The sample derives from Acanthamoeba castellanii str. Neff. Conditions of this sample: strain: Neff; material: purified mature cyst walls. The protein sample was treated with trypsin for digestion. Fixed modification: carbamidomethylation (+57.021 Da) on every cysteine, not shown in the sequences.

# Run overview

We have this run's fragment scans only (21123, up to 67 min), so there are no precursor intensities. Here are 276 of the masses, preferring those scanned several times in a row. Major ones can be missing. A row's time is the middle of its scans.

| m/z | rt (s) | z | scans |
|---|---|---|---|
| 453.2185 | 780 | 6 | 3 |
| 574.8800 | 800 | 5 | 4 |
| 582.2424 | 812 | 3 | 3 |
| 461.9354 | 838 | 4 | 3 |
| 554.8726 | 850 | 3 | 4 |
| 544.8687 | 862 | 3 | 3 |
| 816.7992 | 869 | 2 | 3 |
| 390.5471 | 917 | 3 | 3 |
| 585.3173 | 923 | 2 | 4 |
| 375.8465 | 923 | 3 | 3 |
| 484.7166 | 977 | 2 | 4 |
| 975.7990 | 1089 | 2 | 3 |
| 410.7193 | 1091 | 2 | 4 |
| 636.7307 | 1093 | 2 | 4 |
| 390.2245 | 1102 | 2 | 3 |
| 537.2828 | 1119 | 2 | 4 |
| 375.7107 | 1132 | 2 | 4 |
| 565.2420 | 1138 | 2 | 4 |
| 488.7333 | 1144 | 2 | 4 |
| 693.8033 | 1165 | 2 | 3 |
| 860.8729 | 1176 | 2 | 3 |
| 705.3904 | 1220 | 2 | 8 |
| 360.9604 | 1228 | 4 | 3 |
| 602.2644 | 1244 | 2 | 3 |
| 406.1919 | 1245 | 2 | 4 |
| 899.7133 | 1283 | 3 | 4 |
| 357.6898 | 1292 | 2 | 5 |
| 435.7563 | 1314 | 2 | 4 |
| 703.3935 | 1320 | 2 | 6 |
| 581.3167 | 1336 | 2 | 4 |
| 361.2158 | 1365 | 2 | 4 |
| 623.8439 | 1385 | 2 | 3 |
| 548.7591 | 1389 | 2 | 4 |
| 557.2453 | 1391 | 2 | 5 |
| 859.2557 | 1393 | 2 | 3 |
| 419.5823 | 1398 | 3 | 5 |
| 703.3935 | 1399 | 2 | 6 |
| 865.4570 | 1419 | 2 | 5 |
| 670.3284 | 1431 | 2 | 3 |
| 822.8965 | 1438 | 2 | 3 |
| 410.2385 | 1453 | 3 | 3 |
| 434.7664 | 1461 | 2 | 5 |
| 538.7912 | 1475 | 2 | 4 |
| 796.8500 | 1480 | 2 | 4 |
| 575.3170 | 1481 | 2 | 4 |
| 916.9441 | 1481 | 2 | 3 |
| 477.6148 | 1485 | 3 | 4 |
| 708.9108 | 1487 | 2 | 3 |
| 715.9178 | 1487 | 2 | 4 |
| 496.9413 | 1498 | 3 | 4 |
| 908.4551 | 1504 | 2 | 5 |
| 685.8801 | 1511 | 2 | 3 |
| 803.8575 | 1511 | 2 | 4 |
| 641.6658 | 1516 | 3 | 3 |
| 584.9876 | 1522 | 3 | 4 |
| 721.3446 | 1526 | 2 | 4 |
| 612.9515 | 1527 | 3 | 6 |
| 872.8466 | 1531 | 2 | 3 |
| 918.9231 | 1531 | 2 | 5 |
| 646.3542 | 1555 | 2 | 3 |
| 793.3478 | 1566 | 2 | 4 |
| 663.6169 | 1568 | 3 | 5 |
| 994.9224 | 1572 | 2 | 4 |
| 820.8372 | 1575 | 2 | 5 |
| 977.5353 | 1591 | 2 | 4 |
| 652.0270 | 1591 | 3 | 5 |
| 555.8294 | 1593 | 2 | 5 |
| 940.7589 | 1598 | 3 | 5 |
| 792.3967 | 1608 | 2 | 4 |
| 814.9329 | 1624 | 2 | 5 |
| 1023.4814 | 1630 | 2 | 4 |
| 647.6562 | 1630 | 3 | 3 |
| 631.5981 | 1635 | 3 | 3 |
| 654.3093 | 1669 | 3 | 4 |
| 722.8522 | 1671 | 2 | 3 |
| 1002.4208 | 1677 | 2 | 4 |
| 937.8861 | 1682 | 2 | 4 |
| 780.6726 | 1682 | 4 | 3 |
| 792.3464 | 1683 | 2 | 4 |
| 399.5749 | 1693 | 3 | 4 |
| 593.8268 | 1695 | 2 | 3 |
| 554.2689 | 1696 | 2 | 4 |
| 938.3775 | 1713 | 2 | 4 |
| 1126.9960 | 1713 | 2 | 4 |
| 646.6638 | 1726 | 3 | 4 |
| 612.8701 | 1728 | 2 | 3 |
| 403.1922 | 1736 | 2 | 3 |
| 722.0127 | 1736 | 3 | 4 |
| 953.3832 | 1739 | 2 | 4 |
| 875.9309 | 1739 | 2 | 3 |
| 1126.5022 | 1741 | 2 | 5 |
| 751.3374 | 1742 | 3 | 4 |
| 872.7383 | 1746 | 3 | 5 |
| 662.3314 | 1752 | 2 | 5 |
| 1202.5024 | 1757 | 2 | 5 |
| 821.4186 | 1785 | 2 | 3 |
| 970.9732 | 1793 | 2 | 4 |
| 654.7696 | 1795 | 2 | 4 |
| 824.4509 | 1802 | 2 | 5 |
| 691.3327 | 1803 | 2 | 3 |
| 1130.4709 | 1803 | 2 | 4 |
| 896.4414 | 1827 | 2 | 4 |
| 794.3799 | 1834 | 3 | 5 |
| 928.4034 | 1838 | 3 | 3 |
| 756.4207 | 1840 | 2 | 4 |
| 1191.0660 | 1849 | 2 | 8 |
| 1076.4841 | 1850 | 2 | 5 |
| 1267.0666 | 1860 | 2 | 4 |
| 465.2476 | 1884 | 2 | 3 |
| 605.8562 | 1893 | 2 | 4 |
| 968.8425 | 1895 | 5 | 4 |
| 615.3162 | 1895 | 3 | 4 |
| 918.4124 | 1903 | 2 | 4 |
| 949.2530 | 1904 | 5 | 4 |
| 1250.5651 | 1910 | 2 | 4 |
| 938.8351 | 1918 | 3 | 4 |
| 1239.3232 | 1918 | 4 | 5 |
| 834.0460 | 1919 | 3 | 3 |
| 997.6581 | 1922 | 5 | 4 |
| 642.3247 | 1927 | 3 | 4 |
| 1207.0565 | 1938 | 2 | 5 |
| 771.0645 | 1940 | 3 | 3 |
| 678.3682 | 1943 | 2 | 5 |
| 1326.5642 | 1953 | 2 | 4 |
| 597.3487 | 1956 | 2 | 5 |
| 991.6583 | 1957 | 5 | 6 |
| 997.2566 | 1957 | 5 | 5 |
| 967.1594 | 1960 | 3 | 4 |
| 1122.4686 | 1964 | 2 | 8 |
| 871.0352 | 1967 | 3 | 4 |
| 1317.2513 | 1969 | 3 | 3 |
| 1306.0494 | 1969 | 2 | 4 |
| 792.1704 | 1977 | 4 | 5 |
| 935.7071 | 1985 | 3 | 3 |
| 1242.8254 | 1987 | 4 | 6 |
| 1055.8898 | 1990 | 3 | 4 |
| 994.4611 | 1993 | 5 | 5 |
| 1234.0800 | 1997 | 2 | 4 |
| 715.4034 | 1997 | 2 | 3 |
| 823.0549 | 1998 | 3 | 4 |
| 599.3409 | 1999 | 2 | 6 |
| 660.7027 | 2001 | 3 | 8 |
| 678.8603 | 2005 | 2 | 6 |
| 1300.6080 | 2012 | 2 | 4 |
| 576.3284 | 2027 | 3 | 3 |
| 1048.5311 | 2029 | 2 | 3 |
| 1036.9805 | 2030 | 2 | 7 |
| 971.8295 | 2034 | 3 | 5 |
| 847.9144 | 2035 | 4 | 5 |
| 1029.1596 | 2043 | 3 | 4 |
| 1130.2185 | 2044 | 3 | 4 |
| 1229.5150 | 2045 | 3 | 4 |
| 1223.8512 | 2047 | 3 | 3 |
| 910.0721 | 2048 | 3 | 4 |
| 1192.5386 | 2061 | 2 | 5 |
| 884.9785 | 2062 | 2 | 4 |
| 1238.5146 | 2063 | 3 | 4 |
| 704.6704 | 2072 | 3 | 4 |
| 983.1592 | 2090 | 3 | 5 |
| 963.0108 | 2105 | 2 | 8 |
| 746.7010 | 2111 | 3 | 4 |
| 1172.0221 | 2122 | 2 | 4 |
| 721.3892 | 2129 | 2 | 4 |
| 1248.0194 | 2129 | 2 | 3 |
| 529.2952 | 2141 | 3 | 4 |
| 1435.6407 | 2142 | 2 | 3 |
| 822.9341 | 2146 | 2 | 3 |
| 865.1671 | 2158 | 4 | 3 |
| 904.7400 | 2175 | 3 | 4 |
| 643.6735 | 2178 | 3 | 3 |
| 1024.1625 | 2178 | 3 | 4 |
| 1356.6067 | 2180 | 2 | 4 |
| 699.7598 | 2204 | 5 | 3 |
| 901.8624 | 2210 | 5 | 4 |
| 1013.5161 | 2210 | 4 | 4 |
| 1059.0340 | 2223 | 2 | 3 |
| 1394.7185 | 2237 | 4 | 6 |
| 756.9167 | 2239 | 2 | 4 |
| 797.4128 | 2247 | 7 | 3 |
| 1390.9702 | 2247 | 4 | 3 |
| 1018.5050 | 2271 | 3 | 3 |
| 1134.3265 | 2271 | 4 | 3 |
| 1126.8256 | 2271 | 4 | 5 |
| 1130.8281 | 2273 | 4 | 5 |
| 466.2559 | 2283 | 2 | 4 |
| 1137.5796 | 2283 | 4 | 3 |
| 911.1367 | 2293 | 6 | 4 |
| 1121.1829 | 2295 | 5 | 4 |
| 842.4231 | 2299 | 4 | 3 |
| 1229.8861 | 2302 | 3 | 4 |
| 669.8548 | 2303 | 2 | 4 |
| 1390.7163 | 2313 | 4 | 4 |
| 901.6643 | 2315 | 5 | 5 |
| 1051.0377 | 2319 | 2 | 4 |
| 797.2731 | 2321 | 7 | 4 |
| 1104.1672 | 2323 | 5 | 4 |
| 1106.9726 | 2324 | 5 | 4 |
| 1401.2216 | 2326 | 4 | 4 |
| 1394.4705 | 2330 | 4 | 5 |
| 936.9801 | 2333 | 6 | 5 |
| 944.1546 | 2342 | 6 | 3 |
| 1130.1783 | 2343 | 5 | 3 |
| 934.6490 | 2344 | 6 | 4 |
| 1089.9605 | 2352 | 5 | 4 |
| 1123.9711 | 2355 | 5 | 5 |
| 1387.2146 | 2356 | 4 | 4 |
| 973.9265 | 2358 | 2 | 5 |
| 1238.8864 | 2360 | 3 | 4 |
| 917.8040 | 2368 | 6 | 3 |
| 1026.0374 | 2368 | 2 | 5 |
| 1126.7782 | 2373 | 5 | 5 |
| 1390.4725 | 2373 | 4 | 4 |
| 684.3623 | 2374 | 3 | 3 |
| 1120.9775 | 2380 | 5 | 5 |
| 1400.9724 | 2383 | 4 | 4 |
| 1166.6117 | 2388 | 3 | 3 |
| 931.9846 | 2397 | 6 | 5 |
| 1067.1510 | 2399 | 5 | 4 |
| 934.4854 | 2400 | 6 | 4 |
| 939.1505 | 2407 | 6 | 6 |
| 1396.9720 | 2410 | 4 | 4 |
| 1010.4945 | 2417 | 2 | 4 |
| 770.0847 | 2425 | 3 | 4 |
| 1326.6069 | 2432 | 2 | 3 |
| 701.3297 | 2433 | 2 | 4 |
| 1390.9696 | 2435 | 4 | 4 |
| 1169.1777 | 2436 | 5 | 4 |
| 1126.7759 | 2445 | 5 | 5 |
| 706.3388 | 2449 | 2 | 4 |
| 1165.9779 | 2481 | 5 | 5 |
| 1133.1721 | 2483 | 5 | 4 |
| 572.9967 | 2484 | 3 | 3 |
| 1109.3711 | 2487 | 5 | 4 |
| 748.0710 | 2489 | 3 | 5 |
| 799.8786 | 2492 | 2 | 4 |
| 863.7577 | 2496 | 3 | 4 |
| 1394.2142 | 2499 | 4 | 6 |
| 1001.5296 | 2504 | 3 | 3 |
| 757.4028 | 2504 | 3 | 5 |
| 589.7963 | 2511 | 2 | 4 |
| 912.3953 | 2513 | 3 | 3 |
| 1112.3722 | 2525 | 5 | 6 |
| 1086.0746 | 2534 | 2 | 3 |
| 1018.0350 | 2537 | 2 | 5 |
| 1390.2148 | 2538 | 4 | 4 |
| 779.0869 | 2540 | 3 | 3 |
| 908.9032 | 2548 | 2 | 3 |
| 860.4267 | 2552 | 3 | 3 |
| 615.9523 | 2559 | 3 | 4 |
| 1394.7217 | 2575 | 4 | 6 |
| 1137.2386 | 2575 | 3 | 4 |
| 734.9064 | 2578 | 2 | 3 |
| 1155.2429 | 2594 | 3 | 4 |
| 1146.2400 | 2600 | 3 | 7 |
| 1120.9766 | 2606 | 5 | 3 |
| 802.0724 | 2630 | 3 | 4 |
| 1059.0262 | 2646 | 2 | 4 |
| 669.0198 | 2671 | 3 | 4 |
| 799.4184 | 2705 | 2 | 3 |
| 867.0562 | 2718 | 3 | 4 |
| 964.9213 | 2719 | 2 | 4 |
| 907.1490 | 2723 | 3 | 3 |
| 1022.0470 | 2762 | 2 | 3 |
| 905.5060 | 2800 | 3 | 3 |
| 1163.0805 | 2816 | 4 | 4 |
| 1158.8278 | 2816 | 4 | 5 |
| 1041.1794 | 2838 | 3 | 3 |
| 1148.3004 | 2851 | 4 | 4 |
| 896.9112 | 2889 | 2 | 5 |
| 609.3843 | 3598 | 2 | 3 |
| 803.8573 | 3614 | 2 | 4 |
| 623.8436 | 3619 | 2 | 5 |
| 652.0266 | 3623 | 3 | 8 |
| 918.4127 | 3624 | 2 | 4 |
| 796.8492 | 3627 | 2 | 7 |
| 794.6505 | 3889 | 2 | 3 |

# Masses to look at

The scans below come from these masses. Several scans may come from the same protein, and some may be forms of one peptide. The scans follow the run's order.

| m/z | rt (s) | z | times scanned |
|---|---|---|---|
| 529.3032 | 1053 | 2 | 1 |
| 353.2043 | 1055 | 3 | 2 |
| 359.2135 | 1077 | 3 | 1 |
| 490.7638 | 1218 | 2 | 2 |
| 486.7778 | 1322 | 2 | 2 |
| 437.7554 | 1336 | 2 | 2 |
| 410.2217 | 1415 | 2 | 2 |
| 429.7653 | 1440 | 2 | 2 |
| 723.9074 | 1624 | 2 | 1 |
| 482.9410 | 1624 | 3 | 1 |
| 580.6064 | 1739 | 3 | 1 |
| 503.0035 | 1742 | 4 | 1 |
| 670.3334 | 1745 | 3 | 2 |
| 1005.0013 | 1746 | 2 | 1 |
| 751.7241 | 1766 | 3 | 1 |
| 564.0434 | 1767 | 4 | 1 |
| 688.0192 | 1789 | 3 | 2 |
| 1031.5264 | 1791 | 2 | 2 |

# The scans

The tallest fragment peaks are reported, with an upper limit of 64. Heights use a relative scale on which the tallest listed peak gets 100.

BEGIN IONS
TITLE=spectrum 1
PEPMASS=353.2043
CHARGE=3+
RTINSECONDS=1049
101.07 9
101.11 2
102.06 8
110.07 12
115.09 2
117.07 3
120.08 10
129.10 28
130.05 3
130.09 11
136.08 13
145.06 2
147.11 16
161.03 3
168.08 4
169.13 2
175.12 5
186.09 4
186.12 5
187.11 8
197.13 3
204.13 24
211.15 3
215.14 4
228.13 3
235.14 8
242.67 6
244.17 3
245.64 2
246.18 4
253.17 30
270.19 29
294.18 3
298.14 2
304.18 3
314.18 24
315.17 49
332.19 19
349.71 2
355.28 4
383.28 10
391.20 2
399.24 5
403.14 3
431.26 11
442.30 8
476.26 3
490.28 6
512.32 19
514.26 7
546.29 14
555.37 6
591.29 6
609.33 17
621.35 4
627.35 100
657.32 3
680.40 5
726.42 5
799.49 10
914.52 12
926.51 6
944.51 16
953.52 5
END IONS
Assignments: immonium Q at 101.07 | immonium K at 101.11 | immonium E at 102.06 | y(1)-H2O at 129.10 | y(1)-NH3 at 130.09 | y(1) at 147.11 | int(QG) at 186.09 | y(2)-H2O at 186.12 | y(2)-NH3 at 187.11 | y(2) at 204.13 | int(VQ) at 228.13 | b(2)-NH3 at 253.17 | b(2) at 270.19 | y(3)-H2O at 314.18 | y(3)-NH3 at 315.17 | y(3) at 332.19 | a(3) at 355.28 | b(3) at 383.28 | int(RIE) at 399.24 | y(4) at 431.26 | b(4) at 512.32 | int(RIED) at 514.26 | y(5) at 546.29 | b(5)-H2O at 609.33 | b(5) at 627.35 | y(6)-H2O at 657.32 | b(6) at 726.42 | y(8)-H2O at 926.51 | y(8) at 944.51
Leading candidate: LRIEDVQGK
Posterior probability: 99%
Source protein: Small ribosomal subunit protein eS1 (ACA1_220040, L8GQT3)

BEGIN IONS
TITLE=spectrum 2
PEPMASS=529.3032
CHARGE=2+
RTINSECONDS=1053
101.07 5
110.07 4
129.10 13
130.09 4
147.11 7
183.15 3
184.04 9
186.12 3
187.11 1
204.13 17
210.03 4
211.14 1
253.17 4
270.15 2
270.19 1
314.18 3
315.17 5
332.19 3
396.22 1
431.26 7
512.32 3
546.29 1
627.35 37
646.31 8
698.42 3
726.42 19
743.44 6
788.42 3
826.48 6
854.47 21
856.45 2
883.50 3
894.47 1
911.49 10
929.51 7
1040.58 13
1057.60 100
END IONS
The same neutral mass as scan 1, at another charge and at about the same time. Shared peaks include scan 1's b(2), b(5), b(6), y(1), y(2), y(3), y(4) and y(5).
Assignments: immonium Q at 101.07 | y(1)-H2O at 129.10 | y(1)-NH3 at 130.09 | y(1) at 147.11 | y(2)-H2O at 186.12 | y(2)-NH3 at 187.11 | y(2) at 204.13 | b(2)-NH3 at 253.17 | b(2) at 270.19 | y(3)-H2O at 314.18 | y(3)-NH3 at 315.17 | y(3) at 332.19 | y(4) at 431.26 | y(5) at 546.29 | b(5) at 627.35 | a(6) at 698.42 | b(6) at 726.42 | y(7) at 788.42 | a(7) at 826.48 | b(7) at 854.47 | a(8) at 883.50 | b(8)-NH3 at 894.47 | b(8) at 911.49 | parent at 1057.60
Leading candidate: LRIEDVQGK
Posterior probability: 99%
Source protein: Small ribosomal subunit protein eS1 (ACA1_220040, L8GQT3)

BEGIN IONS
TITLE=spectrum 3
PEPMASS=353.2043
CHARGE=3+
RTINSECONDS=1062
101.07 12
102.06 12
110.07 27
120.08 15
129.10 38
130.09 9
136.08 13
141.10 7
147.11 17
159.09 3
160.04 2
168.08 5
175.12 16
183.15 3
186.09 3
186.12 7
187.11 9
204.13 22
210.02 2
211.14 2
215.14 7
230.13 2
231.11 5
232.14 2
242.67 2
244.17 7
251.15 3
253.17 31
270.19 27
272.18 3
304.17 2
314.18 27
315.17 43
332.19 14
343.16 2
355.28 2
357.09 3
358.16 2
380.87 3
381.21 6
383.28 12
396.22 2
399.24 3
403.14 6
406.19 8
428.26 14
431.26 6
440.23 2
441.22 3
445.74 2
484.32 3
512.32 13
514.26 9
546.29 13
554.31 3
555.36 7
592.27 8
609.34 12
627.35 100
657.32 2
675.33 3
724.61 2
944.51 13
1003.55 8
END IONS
The same precursor as scan 1 and at about the same time. The peaks in common include that scan's b(4), b(5), y(1), y(2), y(3), y(4), y(5) and y(8).
Assignments: immonium Q at 101.07 | immonium E at 102.06 | y(1)-H2O at 129.10 | y(1)-NH3 at 130.09 | y(1) at 147.11 | int(QG) at 186.09 | y(2)-H2O at 186.12 | y(2)-NH3 at 187.11 | y(2) at 204.13 | b(2)-NH3 at 253.17 | b(2) at 270.19 | y(3)-H2O at 314.18 | y(3)-NH3 at 315.17 | y(3) at 332.19 | int(DVQ) at 343.16 | a(3) at 355.28 | int(IED) at 358.16 | b(3) at 383.28 | y(4) at 431.26 | a(4) at 484.32 | b(4) at 512.32 | int(RIED) at 514.26 | y(5) at 546.29 | b(5)-H2O at 609.34 | b(5) at 627.35 | y(6)-H2O at 657.32 | y(6) at 675.33 | y(8) at 944.51
Leading candidate: LRIEDVQGK
Posterior probability: 99%
Source protein: Small ribosomal subunit protein eS1 (ACA1_220040, L8GQT3)

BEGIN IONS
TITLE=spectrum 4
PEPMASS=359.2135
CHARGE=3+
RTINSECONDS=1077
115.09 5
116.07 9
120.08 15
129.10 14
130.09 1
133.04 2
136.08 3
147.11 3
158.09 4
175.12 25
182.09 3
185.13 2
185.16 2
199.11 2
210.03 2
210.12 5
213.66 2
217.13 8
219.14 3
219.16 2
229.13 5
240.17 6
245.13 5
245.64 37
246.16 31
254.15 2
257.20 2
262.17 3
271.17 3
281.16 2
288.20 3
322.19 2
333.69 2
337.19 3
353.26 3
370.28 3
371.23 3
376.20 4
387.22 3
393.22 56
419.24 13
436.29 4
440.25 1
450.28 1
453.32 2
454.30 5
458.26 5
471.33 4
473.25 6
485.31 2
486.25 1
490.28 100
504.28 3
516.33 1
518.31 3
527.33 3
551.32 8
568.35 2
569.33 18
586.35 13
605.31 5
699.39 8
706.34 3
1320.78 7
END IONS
Assignments: immonium F at 120.08 | b(2)^2 at 129.10 | y(1)-NH3 at 158.09 | y(1) at 175.12 | int(PF-CO) at 217.13 | y(2)-NH3 at 229.13 | b(2)-NH3 at 240.17 | int(PF) at 245.13 | y(4)^2 at 245.64 | y(2) at 246.16 | b(2) at 257.20 | b(6)-NH3^2 at 333.69 | b(3)-NH3 at 353.26 | b(3) at 370.28 | y(3)-NH3 at 376.20 | y(3) at 393.22 | b(4)-H2O at 453.32 | b(4)-NH3 at 454.30 | int(KITD) at 458.26 | b(4) at 471.33 | y(4)-NH3 at 473.25 | y(4) at 490.28 | b(5)-H2O at 568.35 | b(5)-NH3 at 569.33 | b(5) at 586.35
Leading candidate: KKITDPFAR
Posterior probability: 99%
Source protein: Small ribosomal subunit protein eS1 (ACA1_220040, L8GQT3)

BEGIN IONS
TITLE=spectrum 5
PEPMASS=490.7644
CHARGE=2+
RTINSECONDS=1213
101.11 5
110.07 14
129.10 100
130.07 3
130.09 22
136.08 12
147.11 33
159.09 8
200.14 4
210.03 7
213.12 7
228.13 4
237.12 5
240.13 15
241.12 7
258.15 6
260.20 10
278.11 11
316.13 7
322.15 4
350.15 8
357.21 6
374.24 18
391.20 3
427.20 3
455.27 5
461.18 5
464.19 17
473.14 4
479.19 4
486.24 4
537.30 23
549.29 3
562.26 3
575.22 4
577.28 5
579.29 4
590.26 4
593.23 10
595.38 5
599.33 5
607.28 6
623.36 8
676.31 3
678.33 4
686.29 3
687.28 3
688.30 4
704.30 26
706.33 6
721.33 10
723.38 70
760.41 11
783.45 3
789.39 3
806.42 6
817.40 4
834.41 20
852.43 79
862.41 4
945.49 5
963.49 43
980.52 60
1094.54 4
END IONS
Assignments: a(1) at 101.11 | y(1)-H2O at 129.10 | y(1)-NH3 at 130.09 | immonium Y at 136.08 | y(1) at 147.11 | immonium W at 159.09 | int(NI-CO) at 200.14 | int(NI) at 228.13 | b(2)-H2O at 240.13 | b(2)-NH3 at 241.12 | b(2) at 258.15 | y(2) at 260.20 | int(YN) at 278.11 | int(EW) at 316.13 | int(WY-CO) at 322.15 | int(WY) at 350.15 | y(3)-NH3 at 357.21 | y(3) at 374.24 | int(YNI) at 391.20 | b(3)-NH3 at 427.20 | int(EWY-H2O) at 461.18 | int(WYN) at 464.19 | int(EWY) at 479.19 | y(4) at 537.30 | int(WYNI) at 577.28 | b(4)-NH3 at 590.26 | int(EWYN) at 593.23 | b(4) at 607.28 | b(5)-NH3 at 704.30 | b(5) at 721.33 | y(5) at 723.38 | a(6) at 806.42 | b(6)-NH3 at 817.40 | b(6) at 834.41 | y(6) at 852.43 | parent at 980.52
Leading candidate: KEWYNIK
Posterior probability: 99%
Source protein: Small ribosomal subunit protein eS1 (ACA1_220040, L8GQT3)

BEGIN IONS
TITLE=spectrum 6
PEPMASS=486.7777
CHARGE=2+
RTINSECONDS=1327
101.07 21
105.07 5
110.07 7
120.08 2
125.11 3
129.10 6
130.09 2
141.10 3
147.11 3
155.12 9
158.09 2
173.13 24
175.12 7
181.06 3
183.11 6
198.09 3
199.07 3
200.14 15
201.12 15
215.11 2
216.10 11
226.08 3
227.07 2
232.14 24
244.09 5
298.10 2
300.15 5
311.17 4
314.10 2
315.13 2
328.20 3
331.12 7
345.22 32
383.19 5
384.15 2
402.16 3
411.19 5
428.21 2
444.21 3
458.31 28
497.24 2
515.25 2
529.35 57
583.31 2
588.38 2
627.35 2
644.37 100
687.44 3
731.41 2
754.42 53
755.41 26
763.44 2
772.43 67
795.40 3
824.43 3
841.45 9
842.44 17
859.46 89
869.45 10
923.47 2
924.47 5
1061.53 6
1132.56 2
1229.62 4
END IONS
Assignments: immonium Q at 101.07 | y(1)-NH3 at 158.09 | a(2) at 173.13 | y(1) at 175.12 | b(2)-H2O at 183.11 | int(SQ-H2O) at 198.09 | b(2) at 201.12 | y(2)-NH3 at 215.11 | int(SQ) at 216.10 | y(2) at 232.14 | int(QD) at 244.09 | int(DAL) at 300.15 | b(3)-H2O at 311.17 | int(QDA) at 315.13 | y(3)-NH3 at 328.20 | int(SQD) at 331.12 | y(3) at 345.22 | int(SQDA) at 402.16 | int(QDAL) at 428.21 | b(4) at 444.21 | y(4) at 458.31 | b(5)-H2O at 497.24 | b(5) at 515.25 | y(5) at 529.35 | y(6)-NH3 at 627.35 | y(6) at 644.37 | y(7)-H2O at 754.42 | y(7)-NH3 at 755.41 | y(7) at 772.43 | y(8)-H2O at 841.45 | y(8)-NH3 at 842.44 | y(8) at 859.46
Leading candidate: LSQDALLGR
Posterior probability: 99%
Source protein: Small ribosomal subunit protein eS1 (ACA1_220040, L8GQT3)

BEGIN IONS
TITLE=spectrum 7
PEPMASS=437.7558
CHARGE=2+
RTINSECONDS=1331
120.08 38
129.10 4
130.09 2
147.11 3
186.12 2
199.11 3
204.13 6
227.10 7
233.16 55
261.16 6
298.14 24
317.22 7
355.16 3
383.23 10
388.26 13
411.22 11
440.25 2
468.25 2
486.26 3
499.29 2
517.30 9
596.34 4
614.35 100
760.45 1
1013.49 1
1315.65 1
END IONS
Assignments: immonium F at 120.08 | y(1)-H2O at 129.10 | y(1)-NH3 at 130.09 | y(1) at 147.11 | y(2)-H2O at 186.12 | int(PE-CO) at 199.11 | y(2) at 204.13 | int(PE) at 227.10 | a(2) at 233.16 | b(2) at 261.16 | int(PEA) at 298.14 | y(3) at 317.22 | y(4) at 388.26 | int(IPEA) at 411.22 | int(PEAIG) at 468.25 | y(5)-H2O at 499.29 | y(5) at 517.30 | y(6)-H2O at 596.34 | y(6) at 614.35
Leading candidate: FIPEAIGK
Posterior probability: 99%
Source protein: Small ribosomal subunit protein eS1 (ACA1_220040, L8GQT3)

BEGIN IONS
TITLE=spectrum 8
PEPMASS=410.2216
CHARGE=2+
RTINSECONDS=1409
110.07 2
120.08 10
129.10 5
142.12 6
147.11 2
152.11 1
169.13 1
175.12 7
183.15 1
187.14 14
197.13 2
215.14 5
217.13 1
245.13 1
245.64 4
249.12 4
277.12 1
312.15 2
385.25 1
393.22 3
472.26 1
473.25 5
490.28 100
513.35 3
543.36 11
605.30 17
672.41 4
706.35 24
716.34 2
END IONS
Compared with scan 4, this peptide measures about 256.19 Da lighter. The peaks in common include scan 4's y(1), y(3), y(4) and y(4)^2. Moved by the same mass: that scan's b(4) to 215.14 (b(2) here).
Assignments: immonium F at 120.08 | y(1) at 175.12 | a(2) at 187.14 | b(2)-H2O at 197.13 | b(2) at 215.14 | int(PF-CO) at 217.13 | int(PF) at 245.13 | y(4)^2 at 245.64 | b(3)-H2O at 312.15 | y(3) at 393.22 | y(4)-NH3 at 473.25 | y(4) at 490.28 | y(5) at 605.30 | y(6) at 706.35
Leading candidate: ITDPFAR
Posterior probability: 99%
Source protein: Small ribosomal subunit protein eS1 (ACA1_220040, L8GQT3)

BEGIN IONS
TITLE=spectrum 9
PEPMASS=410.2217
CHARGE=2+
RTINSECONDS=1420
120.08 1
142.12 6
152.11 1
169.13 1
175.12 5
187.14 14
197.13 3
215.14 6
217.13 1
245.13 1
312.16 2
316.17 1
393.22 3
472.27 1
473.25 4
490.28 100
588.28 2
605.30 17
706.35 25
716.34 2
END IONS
The same precursor as scan 8 and at about the same time. Recurring here: that scan's b(2), y(1), y(3), y(4), y(5) and y(6).
Assignments: immonium F at 120.08 | y(1) at 175.12 | a(2) at 187.14 | b(2)-H2O at 197.13 | b(2) at 215.14 | int(PF-CO) at 217.13 | int(PF) at 245.13 | b(3)-H2O at 312.16 | int(PFA) at 316.17 | y(3) at 393.22 | y(4)-H2O at 472.27 | y(4)-NH3 at 473.25 | y(4) at 490.28 | y(5)-NH3 at 588.28 | y(5) at 605.30 | y(6) at 706.35
Leading candidate: ITDPFAR
Posterior probability: 99%
Source protein: Small ribosomal subunit protein eS1 (ACA1_220040, L8GQT3)

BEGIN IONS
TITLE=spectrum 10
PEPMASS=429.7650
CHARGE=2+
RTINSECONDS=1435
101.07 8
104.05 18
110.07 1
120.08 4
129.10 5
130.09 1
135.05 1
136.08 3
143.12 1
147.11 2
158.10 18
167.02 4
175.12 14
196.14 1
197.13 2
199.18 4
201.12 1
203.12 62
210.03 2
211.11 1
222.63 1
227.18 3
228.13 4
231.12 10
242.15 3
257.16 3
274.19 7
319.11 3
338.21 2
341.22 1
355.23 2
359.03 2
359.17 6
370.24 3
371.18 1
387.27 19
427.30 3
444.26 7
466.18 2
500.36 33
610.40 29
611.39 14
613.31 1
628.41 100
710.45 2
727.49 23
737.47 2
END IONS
Assignments: immonium Q at 101.07 | immonium M at 104.05 | y(1) at 175.12 | int(II-CO) at 199.18 | a(2) at 203.12 | int(II) at 227.18 | int(VQ) at 228.13 | b(2) at 231.12 | int(QI) at 242.15 | y(2)-NH3 at 257.16 | y(2) at 274.19 | int(VQI) at 341.22 | int(QII) at 355.23 | b(3) at 359.17 | y(3)-NH3 at 370.24 | y(3) at 387.27 | y(4) at 500.36 | y(5)-NH3 at 611.39 | y(5) at 628.41 | y(6)-NH3 at 710.45 | y(6) at 727.49
Leading candidate: MVQIIVR
Posterior probability: 99%
Source protein: Small ribosomal subunit protein eS1 (ACA1_220040, L8GQT3)

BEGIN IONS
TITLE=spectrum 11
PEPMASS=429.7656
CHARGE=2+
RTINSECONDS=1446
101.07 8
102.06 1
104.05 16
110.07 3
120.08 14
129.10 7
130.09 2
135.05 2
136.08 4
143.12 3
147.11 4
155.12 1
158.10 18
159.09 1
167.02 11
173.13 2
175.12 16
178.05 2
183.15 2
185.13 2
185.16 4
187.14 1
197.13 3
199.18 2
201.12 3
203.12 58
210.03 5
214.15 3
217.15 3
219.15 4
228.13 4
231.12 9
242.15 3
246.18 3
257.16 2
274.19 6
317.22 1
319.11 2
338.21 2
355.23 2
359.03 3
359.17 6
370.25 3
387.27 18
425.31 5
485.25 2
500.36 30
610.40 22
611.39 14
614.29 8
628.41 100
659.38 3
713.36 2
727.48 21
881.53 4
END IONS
The same precursor as scan 10 and at about the same time. The peaks in common include scan 10's b(2), b(3), y(1), y(2), y(3), y(4), y(5) and y(6).
Assignments: immonium Q at 101.07 | immonium M at 104.05 | y(1) at 175.12 | a(2) at 203.12 | int(QI-CO) at 214.15 | int(VQ) at 228.13 | b(2) at 231.12 | int(QI) at 242.15 | y(2)-NH3 at 257.16 | y(2) at 274.19 | int(QII) at 355.23 | b(3) at 359.17 | y(3)-NH3 at 370.25 | y(3) at 387.27 | y(4) at 500.36 | y(5)-NH3 at 611.39 | y(5) at 628.41 | y(6) at 727.48
Leading candidate: MVQIIVR
Posterior probability: 99%
Source protein: Small ribosomal subunit protein eS1 (ACA1_220040, L8GQT3)

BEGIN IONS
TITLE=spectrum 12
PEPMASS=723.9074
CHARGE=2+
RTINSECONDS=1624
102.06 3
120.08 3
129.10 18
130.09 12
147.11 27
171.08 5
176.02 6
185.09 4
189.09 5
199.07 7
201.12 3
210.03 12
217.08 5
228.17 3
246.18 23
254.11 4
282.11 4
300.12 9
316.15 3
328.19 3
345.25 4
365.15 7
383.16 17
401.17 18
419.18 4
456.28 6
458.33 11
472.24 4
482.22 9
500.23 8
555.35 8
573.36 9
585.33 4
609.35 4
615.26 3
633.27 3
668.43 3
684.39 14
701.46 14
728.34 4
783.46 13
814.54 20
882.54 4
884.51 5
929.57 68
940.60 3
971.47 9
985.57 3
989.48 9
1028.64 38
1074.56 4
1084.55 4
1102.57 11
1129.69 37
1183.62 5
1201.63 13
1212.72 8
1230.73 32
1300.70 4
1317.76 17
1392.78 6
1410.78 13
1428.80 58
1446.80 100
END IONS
Assignments: a(1) at 102.06 | y(1)-H2O at 129.10 | y(1)-NH3 at 130.09 | y(1) at 147.11 | a(2) at 189.09 | b(2)-H2O at 199.07 | int(TV) at 201.12 | b(2) at 217.08 | y(2)-H2O at 228.17 | y(2) at 246.18 | b(3)-H2O at 300.12 | int(TVD) at 316.15 | int(VDL) at 328.19 | y(3) at 345.25 | b(4)-H2O at 401.17 | b(4) at 419.18 | y(8)-H2O^2 at 456.28 | y(4) at 458.33 | int(DLKD) at 472.24 | b(5)-H2O at 500.23 | y(5)-H2O at 555.35 | y(5) at 573.36 | b(6)-H2O at 615.26 | b(6) at 633.27 | y(6) at 701.46 | b(7)-H2O at 728.34 | y(7) at 814.54 | y(8) at 929.57 | b(9)-H2O at 971.47 | b(9) at 989.48 | y(9) at 1028.64 | b(10)-H2O at 1084.55 | b(10) at 1102.57 | y(10) at 1129.69 | b(11)-H2O at 1183.62 | b(11) at 1201.63 | y(11)-H2O at 1212.72 | y(11) at 1230.73 | b(12) at 1300.70 | y(12) at 1317.76 | parent at 1446.80
Leading candidate: ESTTVDLKDLVVK
Posterior probability: 99%
Source protein: Small ribosomal subunit protein eS1 (ACA1_220040, L8GQT3)

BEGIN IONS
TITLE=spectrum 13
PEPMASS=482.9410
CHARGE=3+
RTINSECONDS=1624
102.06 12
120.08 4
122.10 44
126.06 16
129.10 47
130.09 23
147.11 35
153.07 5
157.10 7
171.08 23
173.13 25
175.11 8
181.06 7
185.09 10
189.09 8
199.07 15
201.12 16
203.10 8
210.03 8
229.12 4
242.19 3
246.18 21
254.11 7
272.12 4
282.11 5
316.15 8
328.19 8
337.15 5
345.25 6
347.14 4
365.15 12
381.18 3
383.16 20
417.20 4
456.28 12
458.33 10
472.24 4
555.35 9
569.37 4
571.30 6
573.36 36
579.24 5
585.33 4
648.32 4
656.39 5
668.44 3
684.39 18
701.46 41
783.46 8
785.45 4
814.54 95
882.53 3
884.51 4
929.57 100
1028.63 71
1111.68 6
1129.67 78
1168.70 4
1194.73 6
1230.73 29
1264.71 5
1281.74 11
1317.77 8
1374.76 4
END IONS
Same neutral mass as scan 12, at another charge and at about the same time. Shared peaks include scan 12's y(4), y(5), y(6), y(7), y(8), y(9), y(11) and y(12).
Assignments: a(1) at 102.06 | y(1)-H2O at 129.10 | y(1)-NH3 at 130.09 | y(1) at 147.11 | y(3)^2 at 173.13 | int(TT-CO) at 175.11 | int(TT-H2O) at 185.09 | a(2) at 189.09 | b(2)-H2O at 199.07 | int(TV) at 201.12 | int(TT) at 203.10 | int(DL) at 229.12 | int(LK) at 242.19 | y(2) at 246.18 | int(TVD) at 316.15 | int(VDL) at 328.19 | y(3) at 345.25 | int(TTVD) at 417.20 | y(8)-H2O^2 at 456.28 | y(4) at 458.33 | int(DLKD) at 472.24 | y(5)-H2O at 555.35 | y(5) at 573.36 | y(6) at 701.46 | y(7) at 814.54 | y(8) at 929.57 | y(9) at 1028.63 | y(10)-H2O at 1111.68 | y(11) at 1230.73 | y(12) at 1317.77
Leading candidate: ESTTVDLKDLVVK
Posterior probability: 99%
Source protein: Small ribosomal subunit protein eS1 (ACA1_220040, L8GQT3)

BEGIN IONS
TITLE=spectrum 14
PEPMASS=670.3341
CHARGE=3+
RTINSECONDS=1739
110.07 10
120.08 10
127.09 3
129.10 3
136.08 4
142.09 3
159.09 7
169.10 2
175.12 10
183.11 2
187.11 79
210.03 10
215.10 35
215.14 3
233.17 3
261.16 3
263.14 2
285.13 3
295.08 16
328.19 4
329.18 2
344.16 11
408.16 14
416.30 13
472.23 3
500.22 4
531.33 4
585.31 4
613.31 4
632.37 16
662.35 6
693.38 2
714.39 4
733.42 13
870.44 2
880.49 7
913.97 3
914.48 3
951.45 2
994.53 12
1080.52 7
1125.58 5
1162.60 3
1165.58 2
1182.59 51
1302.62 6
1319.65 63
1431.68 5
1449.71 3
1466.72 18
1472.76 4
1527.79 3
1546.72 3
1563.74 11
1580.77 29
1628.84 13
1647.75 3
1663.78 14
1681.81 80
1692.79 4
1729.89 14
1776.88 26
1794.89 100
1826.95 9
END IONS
Assignments: immonium H at 110.07 | immonium F at 120.08 | y(1) at 175.12 | a(2) at 187.11 | b(2) at 215.10 | int(LT) at 215.14 | int(FH) at 285.13 | b(3) at 328.19 | int(LTN) at 329.18 | y(3) at 416.30 | int(TNFH) at 500.22 | y(4) at 531.33 | y(5) at 632.37 | y(6) at 733.42 | y(7) at 880.49 | y(8) at 994.53 | y(9) at 1125.58 | y(10) at 1182.59 | y(11)-NH3 at 1302.62 | y(11) at 1319.65 | y(12)-NH3 at 1449.71 | y(12) at 1466.72 | y(13)-NH3 at 1563.74 | y(13) at 1580.77 | y(14) at 1681.81 | y(15)-H2O at 1776.88 | y(15) at 1794.89
Leading candidate: DVLTNFHGMNFTTDKLR
Posterior probability: 99%
Source protein: Small ribosomal subunit protein eS1 (ACA1_220040, L8GQT3)

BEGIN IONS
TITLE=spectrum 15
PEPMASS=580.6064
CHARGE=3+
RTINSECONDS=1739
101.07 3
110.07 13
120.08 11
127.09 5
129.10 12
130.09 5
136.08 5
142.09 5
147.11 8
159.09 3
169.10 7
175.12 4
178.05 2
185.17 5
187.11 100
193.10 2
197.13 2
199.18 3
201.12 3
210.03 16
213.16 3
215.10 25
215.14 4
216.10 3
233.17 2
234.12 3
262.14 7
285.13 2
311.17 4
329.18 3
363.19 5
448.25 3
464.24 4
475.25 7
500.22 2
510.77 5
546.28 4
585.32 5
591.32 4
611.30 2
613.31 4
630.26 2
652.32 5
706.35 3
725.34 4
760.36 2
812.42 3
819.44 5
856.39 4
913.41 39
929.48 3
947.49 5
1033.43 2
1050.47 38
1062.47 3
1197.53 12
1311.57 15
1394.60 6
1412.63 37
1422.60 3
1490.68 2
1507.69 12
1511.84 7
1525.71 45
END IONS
Relative to scan 14, the neutral mass is about 269.18 Da lighter. The peaks in common include scan 14's b(2). Moved by the same mass: scan 14's y(3) to 147.11 (y(1) here), y(4) to 262.14 (y(2) here), y(5) to 363.19 (y(3) here), y(6) to 464.24 (y(4) here), y(7) to 611.30 (y(5) here).
Assignments: immonium H at 110.07 | immonium F at 120.08 | y(1)-H2O at 129.10 | y(1)-NH3 at 130.09 | y(1) at 147.11 | int(VL-CO) at 185.17 | a(2) at 187.11 | int(VL) at 213.16 | b(2) at 215.10 | int(TN) at 216.10 | y(2) at 262.14 | int(FH) at 285.13 | int(LTN-H2O) at 311.17 | int(LTN) at 329.18 | y(3) at 363.19 | y(4) at 464.24 | int(TNFH) at 500.22 | y(5) at 611.30 | y(6) at 725.34 | y(7) at 856.39 | y(8) at 913.41 | y(9)-NH3 at 1033.43 | y(9) at 1050.47 | y(10) at 1197.53 | y(11) at 1311.57 | y(12)-H2O at 1394.60 | y(12) at 1412.63 | y(13)-H2O at 1507.69 | y(13) at 1525.71
Leading candidate: DVLTNFHGMNFTTDK
Posterior probability: 99%
Source protein: Small ribosomal subunit protein eS1 (ACA1_220040, L8GQT3)

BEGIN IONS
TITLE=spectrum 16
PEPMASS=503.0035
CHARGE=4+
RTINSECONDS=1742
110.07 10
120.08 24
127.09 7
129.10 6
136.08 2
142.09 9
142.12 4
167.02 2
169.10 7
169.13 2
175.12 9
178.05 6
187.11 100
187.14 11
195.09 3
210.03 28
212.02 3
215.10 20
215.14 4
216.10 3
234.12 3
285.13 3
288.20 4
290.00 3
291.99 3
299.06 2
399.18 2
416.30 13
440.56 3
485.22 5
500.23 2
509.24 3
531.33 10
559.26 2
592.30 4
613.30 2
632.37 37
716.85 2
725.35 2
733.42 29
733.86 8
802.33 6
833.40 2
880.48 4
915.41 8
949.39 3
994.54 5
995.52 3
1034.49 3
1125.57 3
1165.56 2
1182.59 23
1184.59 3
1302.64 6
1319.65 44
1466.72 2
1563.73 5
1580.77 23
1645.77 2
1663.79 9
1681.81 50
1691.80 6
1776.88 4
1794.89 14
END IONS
Same neutral mass as scan 14, in a different charge state and at about the same time. Recurring here: scan 14's y(8), y(9), y(10), y(11), y(12), y(13), y(14) and y(15).
Assignments: immonium H at 110.07 | immonium F at 120.08 | y(1) at 175.12 | a(2) at 187.11 | int(LT-CO) at 187.14 | int(HG) at 195.09 | b(2) at 215.10 | int(LT) at 215.14 | int(TN) at 216.10 | int(FH) at 285.13 | y(2) at 288.20 | int(NFH) at 399.18 | y(3) at 416.30 | y(11)^3 at 440.56 | int(TNFH) at 500.23 | y(4) at 531.33 | y(5) at 632.37 | y(12)-NH3^2 at 725.35 | y(6) at 733.42 | y(12)^2 at 733.86 | y(7) at 880.48 | y(8) at 994.54 | y(9) at 1125.57 | y(10)-NH3 at 1165.56 | y(10) at 1182.59 | y(11)-NH3 at 1302.64 | y(11) at 1319.65 | y(12) at 1466.72 | y(13)-NH3 at 1563.73 | y(13) at 1580.77 | y(14)-H2O at 1663.79 | y(14) at 1681.81 | y(15)-H2O at 1776.88 | y(15) at 1794.89
Leading candidate: DVLTNFHGMNFTTDKLR
Posterior probability: 99%
Source protein: Small ribosomal subunit protein eS1 (ACA1_220040, L8GQT3)

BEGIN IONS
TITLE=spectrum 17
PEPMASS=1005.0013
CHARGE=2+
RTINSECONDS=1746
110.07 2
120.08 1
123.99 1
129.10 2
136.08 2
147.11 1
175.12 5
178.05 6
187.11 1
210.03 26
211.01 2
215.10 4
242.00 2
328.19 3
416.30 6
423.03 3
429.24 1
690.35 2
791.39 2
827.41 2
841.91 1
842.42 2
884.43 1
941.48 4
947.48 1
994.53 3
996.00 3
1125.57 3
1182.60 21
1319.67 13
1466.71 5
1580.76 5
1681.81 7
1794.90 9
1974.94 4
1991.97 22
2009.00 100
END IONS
The same neutral mass as scan 16, in a different charge state and at about the same time. The peaks in common include scan 16's y(8), y(9), y(10), y(11), y(12), y(13), y(14) and y(15).
Assignments: immonium H at 110.07 | immonium F at 120.08 | y(1) at 175.12 | a(2) at 187.11 | b(2) at 215.10 | b(3) at 328.19 | y(3) at 416.30 | b(4) at 429.24 | b(6) at 690.35 | b(7) at 827.41 | b(8) at 884.43 | y(16)^2 at 947.48 | y(8) at 994.53 | parent-H2O^2 at 996.00 | y(9) at 1125.57 | y(10) at 1182.60 | y(11) at 1319.67 | y(12) at 1466.71 | y(13) at 1580.76 | y(14) at 1681.81 | y(15) at 1794.90 | parent at 2009.00
Leading candidate: DVLTNFHGMNFTTDKLR
Posterior probability: 99%
Source protein: Small ribosomal subunit protein eS1 (ACA1_220040, L8GQT3)

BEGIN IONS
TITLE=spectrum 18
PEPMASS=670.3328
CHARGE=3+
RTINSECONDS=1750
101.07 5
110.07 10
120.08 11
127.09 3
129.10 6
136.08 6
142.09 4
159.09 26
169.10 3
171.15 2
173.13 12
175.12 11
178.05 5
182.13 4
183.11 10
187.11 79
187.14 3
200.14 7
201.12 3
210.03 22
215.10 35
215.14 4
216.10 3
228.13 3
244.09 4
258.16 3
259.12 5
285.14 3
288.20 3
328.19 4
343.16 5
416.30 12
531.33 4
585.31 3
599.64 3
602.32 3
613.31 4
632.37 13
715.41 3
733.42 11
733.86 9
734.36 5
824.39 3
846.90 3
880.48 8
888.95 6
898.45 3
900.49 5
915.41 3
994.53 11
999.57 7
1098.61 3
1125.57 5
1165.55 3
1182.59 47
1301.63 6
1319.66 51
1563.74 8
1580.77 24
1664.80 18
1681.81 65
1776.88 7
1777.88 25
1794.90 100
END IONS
Same precursor as scan 14 and at about the same time. Shared peaks include scan 14's y(7), y(8), y(9), y(10), y(11), y(13), y(14) and y(15).
Assignments: immonium H at 110.07 | immonium F at 120.08 | y(1) at 175.12 | a(2) at 187.11 | int(LT-CO) at 187.14 | y(3)-NH3^2 at 200.14 | b(2) at 215.10 | int(LT) at 215.14 | int(TN) at 216.10 | int(FH) at 285.14 | y(2) at 288.20 | b(3) at 328.19 | y(3) at 416.30 | y(4) at 531.33 | y(5) at 632.37 | y(6)-H2O at 715.41 | y(6) at 733.42 | y(12)^2 at 733.86 | y(7) at 880.48 | y(15)-H2O^2 at 888.95 | y(8) at 994.53 | y(9) at 1125.57 | y(10) at 1182.59 | y(11) at 1319.66 | y(13)-NH3 at 1563.74 | y(13) at 1580.77 | y(14)-NH3 at 1664.80 | y(14) at 1681.81 | y(15)-H2O at 1776.88 | y(15)-NH3 at 1777.88 | y(15) at 1794.90
Leading candidate: DVLTNFHGMNFTTDKLR
Posterior probability: 99%
Source protein: Small ribosomal subunit protein eS1 (ACA1_220040, L8GQT3)

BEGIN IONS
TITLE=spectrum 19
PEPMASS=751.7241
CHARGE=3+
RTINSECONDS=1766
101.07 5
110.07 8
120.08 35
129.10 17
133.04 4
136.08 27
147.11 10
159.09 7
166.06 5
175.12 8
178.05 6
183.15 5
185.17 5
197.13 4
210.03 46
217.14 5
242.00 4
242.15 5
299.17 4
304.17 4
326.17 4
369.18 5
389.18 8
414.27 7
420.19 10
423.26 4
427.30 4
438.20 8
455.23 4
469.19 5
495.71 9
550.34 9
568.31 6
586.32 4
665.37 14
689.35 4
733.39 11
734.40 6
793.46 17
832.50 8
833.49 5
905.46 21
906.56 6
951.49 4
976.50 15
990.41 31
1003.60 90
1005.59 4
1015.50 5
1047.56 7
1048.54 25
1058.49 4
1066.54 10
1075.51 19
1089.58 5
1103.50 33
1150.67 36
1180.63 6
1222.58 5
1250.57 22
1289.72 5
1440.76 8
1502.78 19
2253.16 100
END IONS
Assignments: immonium F at 120.08 | immonium C(cam) at 133.04 | immonium Y at 136.08 | y(1) at 175.12 | a(2) at 217.14 | b(8)^2 at 495.71 | y(5) at 665.37 | y(6) at 793.46 | b(8) at 990.41 | y(8) at 1003.60 | a(9) at 1075.51 | b(9) at 1103.50 | y(9) at 1150.67 | a(10) at 1222.58 | b(10) at 1250.57 | parent at 2253.16
Leading candidate: MIERECNGIFPLKDVYIR
Posterior probability: 90%
Source protein: Small ribosomal subunit protein eS1 (ACA1_220040, L8GQT3)

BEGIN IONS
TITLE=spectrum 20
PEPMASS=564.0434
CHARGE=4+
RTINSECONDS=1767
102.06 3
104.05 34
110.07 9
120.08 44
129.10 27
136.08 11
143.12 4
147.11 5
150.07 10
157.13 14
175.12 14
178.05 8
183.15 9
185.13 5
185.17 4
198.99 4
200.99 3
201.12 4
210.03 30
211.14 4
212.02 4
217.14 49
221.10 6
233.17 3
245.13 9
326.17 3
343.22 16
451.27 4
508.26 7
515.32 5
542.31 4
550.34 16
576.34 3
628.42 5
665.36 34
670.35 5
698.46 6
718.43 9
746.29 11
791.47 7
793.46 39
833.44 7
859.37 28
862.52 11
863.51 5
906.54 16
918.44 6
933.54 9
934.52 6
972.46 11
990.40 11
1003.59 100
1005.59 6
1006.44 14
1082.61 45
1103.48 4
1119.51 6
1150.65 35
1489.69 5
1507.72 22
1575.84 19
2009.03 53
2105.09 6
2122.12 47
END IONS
The same neutral mass as scan 19, in a different charge state and at about the same time. The peaks in common include scan 19's b(8), b(9), y(1), y(5), y(6) and y(8).
Assignments: immonium E at 102.06 | immonium M at 104.05 | immonium F at 120.08 | immonium Y at 136.08 | y(1) at 175.12 | int(PL-CO) at 183.15 | int(PL) at 211.14 | a(2) at 217.14 | b(2) at 245.13 | y(3) at 451.27 | y(4) at 550.34 | y(5) at 665.36 | y(16)^3 at 670.35 | y(6) at 793.46 | y(7) at 906.54 | b(8) at 990.40 | y(8) at 1003.59 | b(9) at 1103.48 | y(16) at 2009.03 | y(17)-NH3 at 2105.09 | y(17) at 2122.12
Leading candidate: MIERECNGIFPLKDVYIR
Posterior probability: 99%
Source protein: Small ribosomal subunit protein eS1 (ACA1_220040, L8GQT3)

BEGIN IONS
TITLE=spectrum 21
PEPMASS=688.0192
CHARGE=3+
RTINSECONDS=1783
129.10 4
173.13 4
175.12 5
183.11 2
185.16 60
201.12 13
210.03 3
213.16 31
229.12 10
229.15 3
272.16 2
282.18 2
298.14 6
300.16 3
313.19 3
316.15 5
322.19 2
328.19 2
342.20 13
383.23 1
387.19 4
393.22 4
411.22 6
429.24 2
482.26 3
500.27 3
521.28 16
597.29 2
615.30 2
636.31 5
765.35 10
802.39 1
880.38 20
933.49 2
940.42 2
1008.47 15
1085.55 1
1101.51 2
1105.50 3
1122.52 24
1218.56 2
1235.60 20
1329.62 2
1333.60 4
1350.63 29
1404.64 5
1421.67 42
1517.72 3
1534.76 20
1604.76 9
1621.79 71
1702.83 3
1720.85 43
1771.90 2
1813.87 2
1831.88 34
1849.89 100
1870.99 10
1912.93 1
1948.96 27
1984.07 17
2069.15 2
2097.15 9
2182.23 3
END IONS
Assignments: int(SL-CO) at 173.13 | y(1) at 175.12 | int(SL-H2O) at 183.11 | a(2) at 185.16 | int(SL) at 201.12 | b(2) at 213.16 | int(VE) at 229.12 | int(SLA) at 272.16 | int(EVS-H2O) at 298.14 | int(LAD) at 300.16 | int(EVS) at 316.15 | y(2) at 322.19 | int(VEV) at 328.19 | b(3) at 342.20 | int(SLAD) at 387.19 | y(3) at 393.22 | int(EVSL) at 429.24 | y(4) at 521.28 | y(5) at 636.31 | y(6) at 765.35 | y(14)-H2O^2 at 802.39 | y(7) at 880.38 | y(8) at 1008.47 | y(9)-NH3 at 1105.50 | y(9) at 1122.52 | y(10) at 1235.60 | y(11)-NH3 at 1333.60 | y(11) at 1350.63 | y(12)-NH3 at 1404.64 | y(12) at 1421.67 | y(13)-NH3 at 1517.72 | y(13) at 1534.76 | y(14)-NH3 at 1604.76 | y(14) at 1621.79 | y(15)-H2O at 1702.83 | y(15) at 1720.85 | y(16)-H2O at 1831.88 | y(16) at 1849.89 | y(17) at 1948.96
Leading candidate: IVEVSLADLNKDEDQAFR
Posterior probability: 99%
Source protein: Small ribosomal subunit protein eS1 (ACA1_220040, L8GQT3)

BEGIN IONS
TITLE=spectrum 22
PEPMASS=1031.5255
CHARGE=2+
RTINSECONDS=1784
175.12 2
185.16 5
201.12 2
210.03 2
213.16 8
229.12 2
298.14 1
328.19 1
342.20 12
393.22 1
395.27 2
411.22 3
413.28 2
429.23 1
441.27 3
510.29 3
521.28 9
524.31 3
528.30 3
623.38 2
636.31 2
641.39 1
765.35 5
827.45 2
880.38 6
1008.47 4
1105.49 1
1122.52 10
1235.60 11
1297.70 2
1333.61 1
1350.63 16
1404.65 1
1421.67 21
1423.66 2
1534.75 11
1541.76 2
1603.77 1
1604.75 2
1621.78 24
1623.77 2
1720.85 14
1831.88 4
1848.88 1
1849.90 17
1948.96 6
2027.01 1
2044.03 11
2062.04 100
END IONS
The same neutral mass as scan 21, in a different charge state and at about the same time. The peaks in common include that scan's y(10), y(11), y(12), y(13), y(14), y(15), y(16) and y(17).
Assignments: y(1) at 175.12 | a(2) at 185.16 | int(SL) at 201.12 | b(2) at 213.16 | int(VE) at 229.12 | int(VEV) at 328.19 | b(3) at 342.20 | y(3) at 393.22 | a(4) at 413.28 | int(EVSL) at 429.23 | b(4) at 441.27 | b(5)-H2O at 510.29 | y(4) at 521.28 | b(5) at 528.30 | b(6)-H2O at 623.38 | y(5) at 636.31 | b(6) at 641.39 | y(6) at 765.35 | b(8) at 827.45 | y(7) at 880.38 | y(8) at 1008.47 | y(9)-NH3 at 1105.49 | y(9) at 1122.52 | y(10) at 1235.60 | b(12) at 1297.70 | y(11)-NH3 at 1333.61 | y(11) at 1350.63 | y(12)-NH3 at 1404.65 | y(12) at 1421.67 | y(13) at 1534.75 | b(14) at 1541.76 | y(14)-H2O at 1603.77 | y(14)-NH3 at 1604.75 | y(14) at 1621.78 | y(15) at 1720.85 | y(16)-H2O at 1831.88 | y(16) at 1849.90 | y(17) at 1948.96 | parent at 2062.04
Leading candidate: IVEVSLADLNKDEDQAFR
Posterior probability: 99%
Source protein: Small ribosomal subunit protein eS1 (ACA1_220040, L8GQT3)

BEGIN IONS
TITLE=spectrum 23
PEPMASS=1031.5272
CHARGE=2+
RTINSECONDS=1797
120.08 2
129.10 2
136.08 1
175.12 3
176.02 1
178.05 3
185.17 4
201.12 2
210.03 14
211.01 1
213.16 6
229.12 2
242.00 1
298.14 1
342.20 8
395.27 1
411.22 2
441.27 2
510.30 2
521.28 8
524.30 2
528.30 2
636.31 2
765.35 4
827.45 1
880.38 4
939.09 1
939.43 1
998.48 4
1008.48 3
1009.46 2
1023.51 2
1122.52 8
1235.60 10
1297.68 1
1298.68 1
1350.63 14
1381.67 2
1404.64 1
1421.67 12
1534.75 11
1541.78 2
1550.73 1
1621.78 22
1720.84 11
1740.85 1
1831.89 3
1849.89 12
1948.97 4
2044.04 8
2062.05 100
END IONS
The same precursor as scan 22 and at about the same time. The peaks in common include scan 22's y(10), y(11), y(12), y(13), y(14), y(15), y(16) and y(17).
Assignments: immonium F at 120.08 | y(1) at 175.12 | a(2) at 185.17 | int(SL) at 201.12 | b(2) at 213.16 | int(VE) at 229.12 | b(3) at 342.20 | b(4) at 441.27 | b(5)-H2O at 510.30 | y(4) at 521.28 | b(5) at 528.30 | y(5) at 636.31 | y(6) at 765.35 | b(8) at 827.45 | y(7) at 880.38 | y(8) at 1008.48 | y(9) at 1122.52 | y(10) at 1235.60 | y(11) at 1350.63 | y(12)-NH3 at 1404.64 | y(12) at 1421.67 | y(13) at 1534.75 | b(14) at 1541.78 | y(14) at 1621.78 | y(15) at 1720.84 | b(16) at 1740.85 | y(16)-H2O at 1831.89 | y(16) at 1849.89 | y(17) at 1948.97 | parent at 2062.05
Leading candidate: IVEVSLADLNKDEDQAFR
Posterior probability: 99%
Source protein: Small ribosomal subunit protein eS1 (ACA1_220040, L8GQT3)

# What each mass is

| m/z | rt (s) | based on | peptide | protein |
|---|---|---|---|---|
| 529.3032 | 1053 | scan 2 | LRIEDVQGK | Small ribosomal subunit protein eS1 (L8GQT3) |
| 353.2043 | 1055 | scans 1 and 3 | LRIEDVQGK | Small ribosomal subunit protein eS1 (L8GQT3) |
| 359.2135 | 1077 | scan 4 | KKITDPFAR | Small ribosomal subunit protein eS1 (L8GQT3) |
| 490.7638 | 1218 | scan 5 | KEWYNIK | Small ribosomal subunit protein eS1 (L8GQT3) |
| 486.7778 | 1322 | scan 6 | LSQDALLGR | Small ribosomal subunit protein eS1 (L8GQT3) |
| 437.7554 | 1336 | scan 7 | FIPEAIGK | Small ribosomal subunit protein eS1 (L8GQT3) |
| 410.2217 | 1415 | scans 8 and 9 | ITDPFAR | Small ribosomal subunit protein eS1 (L8GQT3) |
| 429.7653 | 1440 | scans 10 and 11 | MVQIIVR | Small ribosomal subunit protein eS1 (L8GQT3) |
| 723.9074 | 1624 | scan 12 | ESTTVDLKDLVVK | Small ribosomal subunit protein eS1 (L8GQT3) |
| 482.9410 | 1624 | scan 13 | ESTTVDLKDLVVK | Small ribosomal subunit protein eS1 (L8GQT3) |
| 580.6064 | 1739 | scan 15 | DVLTNFHGMNFTTDK | Small ribosomal subunit protein eS1 (L8GQT3) |
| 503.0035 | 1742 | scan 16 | DVLTNFHGMNFTTDKLR | Small ribosomal subunit protein eS1 (L8GQT3) |
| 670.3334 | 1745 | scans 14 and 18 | DVLTNFHGMNFTTDKLR | Small ribosomal subunit protein eS1 (L8GQT3) |
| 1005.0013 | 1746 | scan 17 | DVLTNFHGMNFTTDKLR | Small ribosomal subunit protein eS1 (L8GQT3) |
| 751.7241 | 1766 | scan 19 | MIERECNGIFPLKDVYIR | Small ribosomal subunit protein eS1 (L8GQT3) |
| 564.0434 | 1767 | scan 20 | MIERECNGIFPLKDVYIR | Small ribosomal subunit protein eS1 (L8GQT3) |
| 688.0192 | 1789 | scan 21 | IVEVSLADLNKDEDQAFR | Small ribosomal subunit protein eS1 (L8GQT3) |
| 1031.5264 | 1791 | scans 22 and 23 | IVEVSLADLNKDEDQAFR | Small ribosomal subunit protein eS1 (L8GQT3) |

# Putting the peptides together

- Scans 1, 2, 3, 4, 5, 6, 7, 8, 9, 10, 11, 12, 13, 14, 15, 16, 17, 18, 19, 20, 21, 22 and 23: 12 peptides of Small ribosomal subunit protein eS1 (ACA1_220040, L8GQT3). These scans cover residues 19-34, 57-83, 87-112 and 169-214 of its 259 residues.